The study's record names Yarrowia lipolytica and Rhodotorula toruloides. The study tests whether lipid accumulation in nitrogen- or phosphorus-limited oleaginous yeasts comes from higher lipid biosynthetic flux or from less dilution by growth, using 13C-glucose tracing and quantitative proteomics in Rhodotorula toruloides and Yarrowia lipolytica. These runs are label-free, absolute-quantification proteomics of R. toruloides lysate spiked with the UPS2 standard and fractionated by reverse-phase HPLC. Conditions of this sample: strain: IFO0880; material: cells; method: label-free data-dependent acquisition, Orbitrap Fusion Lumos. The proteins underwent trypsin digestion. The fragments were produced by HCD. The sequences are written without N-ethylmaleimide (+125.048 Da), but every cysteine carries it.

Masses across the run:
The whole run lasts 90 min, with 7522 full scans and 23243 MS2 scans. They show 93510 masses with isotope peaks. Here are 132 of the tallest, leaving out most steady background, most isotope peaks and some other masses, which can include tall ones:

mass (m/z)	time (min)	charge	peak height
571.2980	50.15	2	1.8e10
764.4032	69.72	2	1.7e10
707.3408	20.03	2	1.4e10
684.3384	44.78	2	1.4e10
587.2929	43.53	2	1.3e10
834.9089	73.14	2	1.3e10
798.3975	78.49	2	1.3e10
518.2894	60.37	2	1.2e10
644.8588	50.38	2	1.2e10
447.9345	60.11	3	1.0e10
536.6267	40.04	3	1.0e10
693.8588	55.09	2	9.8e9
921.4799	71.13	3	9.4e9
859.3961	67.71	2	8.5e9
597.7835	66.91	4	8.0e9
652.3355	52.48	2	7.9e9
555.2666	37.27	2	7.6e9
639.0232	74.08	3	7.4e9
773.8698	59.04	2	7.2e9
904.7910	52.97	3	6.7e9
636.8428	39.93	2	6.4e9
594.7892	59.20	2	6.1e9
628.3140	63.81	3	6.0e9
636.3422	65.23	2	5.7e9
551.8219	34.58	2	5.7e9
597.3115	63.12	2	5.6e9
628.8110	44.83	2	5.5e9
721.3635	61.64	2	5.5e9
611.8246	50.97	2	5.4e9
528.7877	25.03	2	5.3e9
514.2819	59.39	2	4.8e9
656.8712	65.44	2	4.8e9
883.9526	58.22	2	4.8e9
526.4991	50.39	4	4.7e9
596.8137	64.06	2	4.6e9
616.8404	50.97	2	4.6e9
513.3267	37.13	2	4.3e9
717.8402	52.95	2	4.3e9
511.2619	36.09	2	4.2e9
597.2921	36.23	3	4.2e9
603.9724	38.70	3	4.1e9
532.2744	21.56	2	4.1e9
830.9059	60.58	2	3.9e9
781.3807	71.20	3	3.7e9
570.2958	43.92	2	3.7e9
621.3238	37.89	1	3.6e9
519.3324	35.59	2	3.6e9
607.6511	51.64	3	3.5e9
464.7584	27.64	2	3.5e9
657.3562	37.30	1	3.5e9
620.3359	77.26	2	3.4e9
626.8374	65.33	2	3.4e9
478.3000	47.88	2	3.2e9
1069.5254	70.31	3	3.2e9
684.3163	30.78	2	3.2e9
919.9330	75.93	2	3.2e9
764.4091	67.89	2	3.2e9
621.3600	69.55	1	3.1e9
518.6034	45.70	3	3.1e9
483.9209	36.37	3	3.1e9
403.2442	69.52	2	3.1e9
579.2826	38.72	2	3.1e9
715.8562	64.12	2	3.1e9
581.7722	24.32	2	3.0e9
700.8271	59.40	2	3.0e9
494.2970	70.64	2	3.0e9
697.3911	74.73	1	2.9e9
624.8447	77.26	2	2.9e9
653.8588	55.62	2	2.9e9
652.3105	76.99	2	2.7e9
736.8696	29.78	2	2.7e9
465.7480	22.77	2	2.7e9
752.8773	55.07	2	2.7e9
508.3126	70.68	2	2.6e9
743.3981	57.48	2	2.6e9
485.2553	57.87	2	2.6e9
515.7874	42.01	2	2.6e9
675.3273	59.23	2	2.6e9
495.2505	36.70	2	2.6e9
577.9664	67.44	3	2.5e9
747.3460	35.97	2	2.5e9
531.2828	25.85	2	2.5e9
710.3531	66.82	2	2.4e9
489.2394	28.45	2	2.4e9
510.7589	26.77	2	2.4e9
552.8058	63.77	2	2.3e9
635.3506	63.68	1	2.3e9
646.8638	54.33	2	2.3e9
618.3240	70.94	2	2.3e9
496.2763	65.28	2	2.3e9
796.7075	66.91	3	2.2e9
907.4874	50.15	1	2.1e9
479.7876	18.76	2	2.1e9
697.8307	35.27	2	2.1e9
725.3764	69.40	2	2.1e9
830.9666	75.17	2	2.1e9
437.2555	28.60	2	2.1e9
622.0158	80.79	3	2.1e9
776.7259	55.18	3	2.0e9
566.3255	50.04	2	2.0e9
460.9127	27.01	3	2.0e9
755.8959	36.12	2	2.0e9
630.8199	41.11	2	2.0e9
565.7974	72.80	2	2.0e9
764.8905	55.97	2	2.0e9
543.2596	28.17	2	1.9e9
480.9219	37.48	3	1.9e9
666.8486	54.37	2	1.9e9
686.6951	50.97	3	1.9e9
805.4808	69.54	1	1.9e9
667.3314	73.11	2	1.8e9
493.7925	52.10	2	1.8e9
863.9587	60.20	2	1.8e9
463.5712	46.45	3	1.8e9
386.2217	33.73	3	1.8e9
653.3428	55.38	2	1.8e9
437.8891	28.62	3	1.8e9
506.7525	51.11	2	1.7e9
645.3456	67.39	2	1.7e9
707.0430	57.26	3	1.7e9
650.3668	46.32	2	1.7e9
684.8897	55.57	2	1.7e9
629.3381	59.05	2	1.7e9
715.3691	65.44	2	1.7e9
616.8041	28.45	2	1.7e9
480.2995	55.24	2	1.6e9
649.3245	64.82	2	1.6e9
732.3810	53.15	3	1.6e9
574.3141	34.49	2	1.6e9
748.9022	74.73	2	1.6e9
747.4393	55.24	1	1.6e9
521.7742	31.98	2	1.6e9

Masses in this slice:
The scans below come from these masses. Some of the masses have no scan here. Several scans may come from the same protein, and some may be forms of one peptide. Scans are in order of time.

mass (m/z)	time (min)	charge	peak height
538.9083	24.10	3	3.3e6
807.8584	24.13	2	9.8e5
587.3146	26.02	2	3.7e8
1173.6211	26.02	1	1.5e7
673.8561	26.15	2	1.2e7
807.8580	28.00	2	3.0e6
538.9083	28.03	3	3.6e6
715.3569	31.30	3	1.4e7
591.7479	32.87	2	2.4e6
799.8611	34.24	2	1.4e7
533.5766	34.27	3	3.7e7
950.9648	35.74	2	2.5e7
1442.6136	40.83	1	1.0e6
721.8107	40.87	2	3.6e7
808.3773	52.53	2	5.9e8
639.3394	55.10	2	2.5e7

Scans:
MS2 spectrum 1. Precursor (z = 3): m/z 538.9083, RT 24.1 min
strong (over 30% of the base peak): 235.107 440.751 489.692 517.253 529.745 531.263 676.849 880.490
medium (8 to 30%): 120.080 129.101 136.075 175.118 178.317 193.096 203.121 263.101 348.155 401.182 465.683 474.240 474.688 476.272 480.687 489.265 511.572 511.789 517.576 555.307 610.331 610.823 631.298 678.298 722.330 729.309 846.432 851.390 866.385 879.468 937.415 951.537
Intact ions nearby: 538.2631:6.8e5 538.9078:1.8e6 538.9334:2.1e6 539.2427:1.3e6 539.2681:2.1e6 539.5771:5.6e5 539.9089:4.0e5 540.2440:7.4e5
What it could be:
  RMAESFGSAM[Oxidation]GGGAGGR - 90%
Fragment matches:
120.080,imm. F
175.118,y1
474.240,y6
517.576,prec-CH4SO+++
531.263,y7
678.298,y8
722.330,b6
866.385,b8
937.415,b9

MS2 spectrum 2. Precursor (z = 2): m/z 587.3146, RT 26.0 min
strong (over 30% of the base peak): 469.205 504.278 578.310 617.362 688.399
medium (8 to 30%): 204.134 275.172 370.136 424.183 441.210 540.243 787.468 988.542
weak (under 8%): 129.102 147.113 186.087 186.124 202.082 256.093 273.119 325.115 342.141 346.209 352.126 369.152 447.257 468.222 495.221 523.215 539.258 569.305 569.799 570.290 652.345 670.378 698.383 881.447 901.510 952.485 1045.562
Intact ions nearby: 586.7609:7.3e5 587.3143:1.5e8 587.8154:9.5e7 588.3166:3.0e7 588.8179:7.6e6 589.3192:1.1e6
What it could be:
  QGSNVALGTAAGK - 99%
Fragment matches:
129.102,y1-H2O
147.113,y1
186.087,b2
186.124,y2-H2O
202.082,internal SN
204.134,y2
256.093,b3-NH3
273.119,b3
275.172,y3
346.209,y4
369.152,b4-H2O
370.136,b4-NH3
447.257,y5
468.222,b5-H2O
469.205,b5-NH3
504.278,y6
539.258,b6-H2O
540.243,b6-NH3
578.310,prec-H2O++
617.362,y7
652.345,b7-H2O
688.399,y8
787.468,y9
881.447,b10-H2O
901.510,y10
952.485,b11-H2O
988.542,y11
1045.562,y12

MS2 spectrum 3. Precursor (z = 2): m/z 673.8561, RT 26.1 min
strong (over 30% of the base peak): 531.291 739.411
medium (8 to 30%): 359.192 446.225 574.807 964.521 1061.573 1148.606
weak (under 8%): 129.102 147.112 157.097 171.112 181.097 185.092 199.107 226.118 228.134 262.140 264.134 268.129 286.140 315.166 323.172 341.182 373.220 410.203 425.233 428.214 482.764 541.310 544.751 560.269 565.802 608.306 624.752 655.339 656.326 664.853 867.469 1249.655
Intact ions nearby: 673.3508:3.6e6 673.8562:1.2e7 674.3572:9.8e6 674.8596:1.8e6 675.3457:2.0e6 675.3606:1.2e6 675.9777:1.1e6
What it could be:
  PTSPPQPTPAPTR - 99%
Fragment matches:
157.097,internal SP-CO
171.112,a2
181.097,b2-H2O
185.092,internal SP
199.107,b2
226.118,internal PQ
268.129,b3-H2O
286.140,b3
323.172,internal PPQ
373.220,y3
410.203,internal SPPQ
425.233,y8-H2O++
482.764,y9++
531.291,y10++
541.310,y5
565.802,y11-H2O++
574.807,y11++
608.306,b6
664.853,prec-H2O++
739.411,y7
867.469,y8
964.521,y9
1061.573,y10
1148.606,y11
1249.655,y12

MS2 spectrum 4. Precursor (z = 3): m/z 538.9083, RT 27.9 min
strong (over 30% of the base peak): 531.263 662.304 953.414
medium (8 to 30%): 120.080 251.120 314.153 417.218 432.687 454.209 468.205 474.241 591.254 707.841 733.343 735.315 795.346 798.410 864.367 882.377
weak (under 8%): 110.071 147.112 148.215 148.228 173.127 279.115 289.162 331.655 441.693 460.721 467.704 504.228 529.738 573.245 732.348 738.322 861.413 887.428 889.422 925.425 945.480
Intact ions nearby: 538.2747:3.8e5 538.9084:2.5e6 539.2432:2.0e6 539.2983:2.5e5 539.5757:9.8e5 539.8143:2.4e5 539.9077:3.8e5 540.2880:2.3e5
What it could be:
  RM[Oxidation]AESFGSAMGGGAGGR - 99%
Fragment matches:
120.080,imm. F
289.162,y3
331.655,y8++
417.218,y5
432.687,b8-H2O++
441.693,b8++
468.205,b9-H2O++
474.241,y6
504.228,b4
531.263,y7
573.245,b5-H2O
591.254,b5
662.304,y8
733.343,y9
738.322,b6
795.346,b7
864.367,b8-H2O
882.377,b8
925.425,a9
953.414,b9

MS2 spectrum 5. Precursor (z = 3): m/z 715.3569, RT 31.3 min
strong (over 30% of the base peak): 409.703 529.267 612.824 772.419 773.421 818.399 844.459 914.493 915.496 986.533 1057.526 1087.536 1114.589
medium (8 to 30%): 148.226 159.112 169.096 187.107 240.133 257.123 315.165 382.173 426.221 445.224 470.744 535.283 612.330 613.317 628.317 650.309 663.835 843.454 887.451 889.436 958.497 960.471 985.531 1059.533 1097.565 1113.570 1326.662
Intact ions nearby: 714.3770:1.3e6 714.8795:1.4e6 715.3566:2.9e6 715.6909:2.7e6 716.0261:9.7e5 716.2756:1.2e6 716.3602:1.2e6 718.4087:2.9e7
What it could be:
  SRLPASSTSAEPAAPADSVSSR - 90%
Fragment matches:
159.112,internal SV-CO
169.096,internal PA
187.107,internal SV
240.133,internal PAA
409.703,y8++
445.224,y9++
470.744,b10-H2O++
529.267,y11++
535.283,y5
628.317,b13++
650.309,y6
663.835,b14++
818.399,y8
887.451,b9
889.436,y9
958.497,b10
960.471,y10
1057.526,y11
1087.536,b11
1326.662,b14

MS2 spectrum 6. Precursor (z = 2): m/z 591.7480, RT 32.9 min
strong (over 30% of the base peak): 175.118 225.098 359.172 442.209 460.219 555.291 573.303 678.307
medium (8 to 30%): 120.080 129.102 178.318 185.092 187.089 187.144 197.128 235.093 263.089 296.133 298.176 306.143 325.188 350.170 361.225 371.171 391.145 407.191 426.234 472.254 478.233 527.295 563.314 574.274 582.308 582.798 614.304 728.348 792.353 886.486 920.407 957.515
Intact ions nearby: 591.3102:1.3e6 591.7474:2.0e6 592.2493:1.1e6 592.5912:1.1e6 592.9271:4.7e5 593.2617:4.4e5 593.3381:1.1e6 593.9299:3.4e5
What it could be:
  MMQNPM[Oxidation]MQR - 50%
  MMQNPMM[Oxidation]QR - 45%
Fragment matches, assuming the first:
175.118,y1
235.093,a2
263.089,b2
391.145,b3
614.304,y5-CH4SO
678.307,y5
728.348,y6-CH4SO
792.353,y6
920.407,y7

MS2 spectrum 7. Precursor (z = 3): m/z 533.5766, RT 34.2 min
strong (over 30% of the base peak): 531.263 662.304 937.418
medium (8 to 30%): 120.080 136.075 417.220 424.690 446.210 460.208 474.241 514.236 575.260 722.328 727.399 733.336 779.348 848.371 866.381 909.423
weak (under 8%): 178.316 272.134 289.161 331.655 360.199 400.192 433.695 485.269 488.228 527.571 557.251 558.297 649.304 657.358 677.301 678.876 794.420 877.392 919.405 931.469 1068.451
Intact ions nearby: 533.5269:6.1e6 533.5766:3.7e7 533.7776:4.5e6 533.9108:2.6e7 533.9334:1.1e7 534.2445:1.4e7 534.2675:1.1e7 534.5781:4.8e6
Relative to scan 1, the neutral mass is about 16.00 Da lighter. Recurring here: scan 1's b6, b8, b9, y6 and y7. Shifted by that mass: scan 1's y8 to 662.304.
What it could be:
  RMAESFGSAMGGGAGGR - 99%
Fragment matches:
120.080,imm. F
272.134,y3-NH3
289.161,y3
331.655,y8++
360.199,y4
400.192,y5-NH3
417.220,y5
424.690,b8-H2O++
433.695,b8++
460.208,b9-H2O++
474.241,y6
488.228,b4
514.236,y7-NH3
527.571,prec-H2O+++
531.263,y7
557.251,b5-H2O
575.260,b5
662.304,y8
722.328,b6
733.336,y9
779.348,b7
848.371,b8-H2O
866.381,b8
877.392,y11
909.423,a9
919.405,b9-H2O
937.418,b9
1068.451,b10
Looks chimeric with: RDQNYPGAIAIHHPNVAEK/4 at m/z 533.28, with y6 657.358, b5 677.301, y7 794.420, y8 931.469

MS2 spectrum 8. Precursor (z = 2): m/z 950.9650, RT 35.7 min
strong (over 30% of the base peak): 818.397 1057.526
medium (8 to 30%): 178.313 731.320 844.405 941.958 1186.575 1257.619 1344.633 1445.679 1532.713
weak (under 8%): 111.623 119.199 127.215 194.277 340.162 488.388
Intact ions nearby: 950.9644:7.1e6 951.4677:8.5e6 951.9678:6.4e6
Compared with scan 5, the neutral mass is about 243.13 Da lighter. Recurring here: scan 5's y8 and y11. Moved by the same mass: that scan's b11 to 844.405 (b9 here).
What it could be:
  LPASSTSAEPAAPADSVSSR - 90%
Fragment matches:
818.397,y8
844.405,b9
941.958,prec-H2O++
1057.526,y11
1186.575,y12
1257.619,y13
1344.633,y14
1445.679,y15
1532.713,y16

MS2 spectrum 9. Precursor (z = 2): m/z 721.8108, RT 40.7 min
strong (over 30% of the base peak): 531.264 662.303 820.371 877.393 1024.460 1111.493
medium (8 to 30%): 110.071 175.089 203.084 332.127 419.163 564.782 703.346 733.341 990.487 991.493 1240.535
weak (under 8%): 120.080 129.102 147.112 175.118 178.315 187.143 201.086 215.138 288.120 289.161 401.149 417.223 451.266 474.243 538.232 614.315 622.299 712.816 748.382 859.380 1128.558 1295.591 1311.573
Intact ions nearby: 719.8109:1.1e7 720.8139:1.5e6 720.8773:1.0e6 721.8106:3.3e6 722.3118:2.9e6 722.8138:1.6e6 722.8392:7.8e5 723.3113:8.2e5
Relative to scan 7, this peptide measures about 156.10 Da lighter. Recurring here: scan 7's y3, y5, y6, y7, y8, y9 and y11. Shifted by that mass: that scan's b4 to 332.127 (b3 here), b5 to 419.163 (b4 here).
What it could be:
  MAESFGSAMGGGAGGR - 99%
Fragment matches:
120.080,imm. F
175.089,a2
175.118,y1
201.086,internal AE
203.084,b2
288.120,internal AES
289.161,y3
332.127,b3
401.149,b4-H2O
417.223,y5
419.163,b4
474.243,y6
531.264,y7
662.303,y8
733.341,y9
820.371,y10
859.380,y11-H2O
877.393,y11
1024.460,y12
1111.493,y13
1240.535,y14
1311.573,y15

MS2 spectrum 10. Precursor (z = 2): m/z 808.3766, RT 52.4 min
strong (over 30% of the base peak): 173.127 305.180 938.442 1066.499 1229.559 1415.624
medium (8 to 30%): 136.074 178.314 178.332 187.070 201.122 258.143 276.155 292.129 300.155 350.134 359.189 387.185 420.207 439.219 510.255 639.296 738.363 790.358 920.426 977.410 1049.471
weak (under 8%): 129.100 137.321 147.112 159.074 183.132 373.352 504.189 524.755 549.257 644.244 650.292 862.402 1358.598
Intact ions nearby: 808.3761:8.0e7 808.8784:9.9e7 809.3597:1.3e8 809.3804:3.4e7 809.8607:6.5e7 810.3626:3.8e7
What it could be:
  SIGEYQEAVEAYEK - 99%
Fragment matches:
129.100,y1-H2O
136.074,imm. Y
147.112,y1
159.074,internal GE-CO
173.127,a2
187.070,internal GE
201.122,b2
258.143,b3
276.155,y2
292.129,internal YQ
300.155,internal IGE
350.134,internal GEY
359.189,a4
387.185,b4
439.219,y3
510.255,y4
524.755,y9-H2O++
639.296,y5
738.363,y6
920.426,y8-H2O
938.442,y8
1049.471,y9-NH3
1066.499,y9
1229.559,y10
1358.598,y11
1415.624,y12

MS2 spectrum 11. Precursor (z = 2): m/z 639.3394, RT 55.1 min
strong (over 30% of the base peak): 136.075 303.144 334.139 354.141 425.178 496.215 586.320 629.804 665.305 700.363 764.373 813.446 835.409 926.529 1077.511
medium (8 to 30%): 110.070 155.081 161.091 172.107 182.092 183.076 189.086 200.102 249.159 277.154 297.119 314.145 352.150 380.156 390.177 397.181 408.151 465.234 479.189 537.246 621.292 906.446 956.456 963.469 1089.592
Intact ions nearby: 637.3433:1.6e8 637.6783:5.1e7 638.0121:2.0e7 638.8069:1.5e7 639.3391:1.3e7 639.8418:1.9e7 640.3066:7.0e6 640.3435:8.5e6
What it could be:
  TSYLINPGGDLK - 90%
Fragment matches:
136.075,imm. Y
161.091,a2
189.086,b2
334.139,b3-H2O
352.150,b3
465.234,b4
586.320,y6
700.363,y7
813.446,y8
926.529,y9
1089.592,y10

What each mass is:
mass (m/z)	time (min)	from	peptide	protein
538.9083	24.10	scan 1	RMAESFGSAM[Oxidation]GGGAGGR	BY PROTMAP: gi|472581914|gb|EMS19622.1| tetratricopeptide repeat containing protein [Rhodosporidium toruloides NP11] gi|647394959|emb|CDR36195.1| RHTO0S01e16336g1_1 [Rhodosporidium toruloides] (A0A0K3CCJ5)
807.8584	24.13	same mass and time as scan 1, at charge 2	RMAESFGSAM[Oxidation]GGGAGGR	BY PROTMAP: gi|472581914|gb|EMS19622.1| tetratricopeptide repeat containing protein [Rhodosporidium toruloides NP11] gi|647394959|emb|CDR36195.1| RHTO0S01e16336g1_1 [Rhodosporidium toruloides] (A0A0K3CCJ5)
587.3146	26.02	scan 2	QGSNVALGTAAGK	60S ribosomal protein L30 (A0A2T0AHU8)
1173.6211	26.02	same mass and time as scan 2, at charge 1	QGSNVALGTAAGK	60S ribosomal protein L30 (A0A2T0AHU8)
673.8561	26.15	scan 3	PTSPPQPTPAPTR	separase (A0A2T0AFF9)
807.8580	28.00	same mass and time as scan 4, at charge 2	RM[Oxidation]AESFGSAMGGGAGGR	BY PROTMAP: gi|472581914|gb|EMS19622.1| tetratricopeptide repeat containing protein [Rhodosporidium toruloides NP11] gi|647394959|emb|CDR36195.1| RHTO0S01e16336g1_1 [Rhodosporidium toruloides] (A0A0K3CCJ5)
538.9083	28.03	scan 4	RM[Oxidation]AESFGSAMGGGAGGR	BY PROTMAP: gi|472581914|gb|EMS19622.1| tetratricopeptide repeat containing protein [Rhodosporidium toruloides NP11] gi|647394959|emb|CDR36195.1| RHTO0S01e16336g1_1 [Rhodosporidium toruloides] (A0A0K3CCJ5)
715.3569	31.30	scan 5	SRLPASSTSAEPAAPADSVSSR	BY PROTMAP: gi|472581914|gb|EMS19622.1| tetratricopeptide repeat containing protein [Rhodosporidium toruloides NP11] gi|647394959|emb|CDR36195.1| RHTO0S01e16336g1_1 [Rhodosporidium toruloides] (A0A0K3CCJ5)
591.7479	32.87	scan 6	MMQNPM[Oxidation]MQR (site uncertain)	BY PROTMAP: gi|472581914|gb|EMS19622.1| tetratricopeptide repeat containing protein [Rhodosporidium toruloides NP11] gi|647394959|emb|CDR36195.1| RHTO0S01e16336g1_1 [Rhodosporidium toruloides] (A0A0K3CCJ5)
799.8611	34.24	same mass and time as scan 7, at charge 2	RMAESFGSAMGGGAGGR	BY PROTMAP: gi|472581914|gb|EMS19622.1| tetratricopeptide repeat containing protein [Rhodosporidium toruloides NP11] gi|647394959|emb|CDR36195.1| RHTO0S01e16336g1_1 [Rhodosporidium toruloides] (A0A0K3CCJ5)
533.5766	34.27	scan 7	RMAESFGSAMGGGAGGR	BY PROTMAP: gi|472581914|gb|EMS19622.1| tetratricopeptide repeat containing protein [Rhodosporidium toruloides NP11] gi|647394959|emb|CDR36195.1| RHTO0S01e16336g1_1 [Rhodosporidium toruloides] (A0A0K3CCJ5)
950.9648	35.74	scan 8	LPASSTSAEPAAPADSVSSR	BY PROTMAP: gi|472581914|gb|EMS19622.1| tetratricopeptide repeat containing protein [Rhodosporidium toruloides NP11] gi|647394959|emb|CDR36195.1| RHTO0S01e16336g1_1 [Rhodosporidium toruloides] (A0A0K3CCJ5)
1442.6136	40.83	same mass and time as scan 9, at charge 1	MAESFGSAMGGGAGGR	BY PROTMAP: gi|472581914|gb|EMS19622.1| tetratricopeptide repeat containing protein [Rhodosporidium toruloides NP11] gi|647394959|emb|CDR36195.1| RHTO0S01e16336g1_1 [Rhodosporidium toruloides] (A0A0K3CCJ5)
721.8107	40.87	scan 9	MAESFGSAMGGGAGGR	BY PROTMAP: gi|472581914|gb|EMS19622.1| tetratricopeptide repeat containing protein [Rhodosporidium toruloides NP11] gi|647394959|emb|CDR36195.1| RHTO0S01e16336g1_1 [Rhodosporidium toruloides] (A0A0K3CCJ5)
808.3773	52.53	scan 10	SIGEYQEAVEAYEK	BY PROTMAP: gi|472581914|gb|EMS19622.1| tetratricopeptide repeat containing protein [Rhodosporidium toruloides NP11] gi|647394959|emb|CDR36195.1| RHTO0S01e16336g1_1 [Rhodosporidium toruloides] (A0A0K3CCJ5)
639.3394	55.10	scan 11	TSYLINPGGDLK	separase (A0A2T0AFF9)

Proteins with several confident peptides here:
- Scans 1, 4, 5, 6, 7, 8, 9 and 10: 6 peptides of BY PROTMAP: gi|472581914|gb|EMS19622.1| tetratricopeptide repeat containing protein [Rhodosporidium toruloides NP11] gi|647394959|emb|CDR36195.1| RHTO0S01e16336g1_1 [Rhodosporidium toruloides] (FGENESH: predicted gene_1.747, A0A0K3CCJ5). These scans cover residues 173-186, 206-227, 281-289 and 315-331 of its 345 residues.
- Scans 3 and 11: 2 peptides of separase (AAT19DRAFT_12174, A0A2T0AFF9). These scans cover residues 1029-1041 and 2036-2047 of its 2226 residues.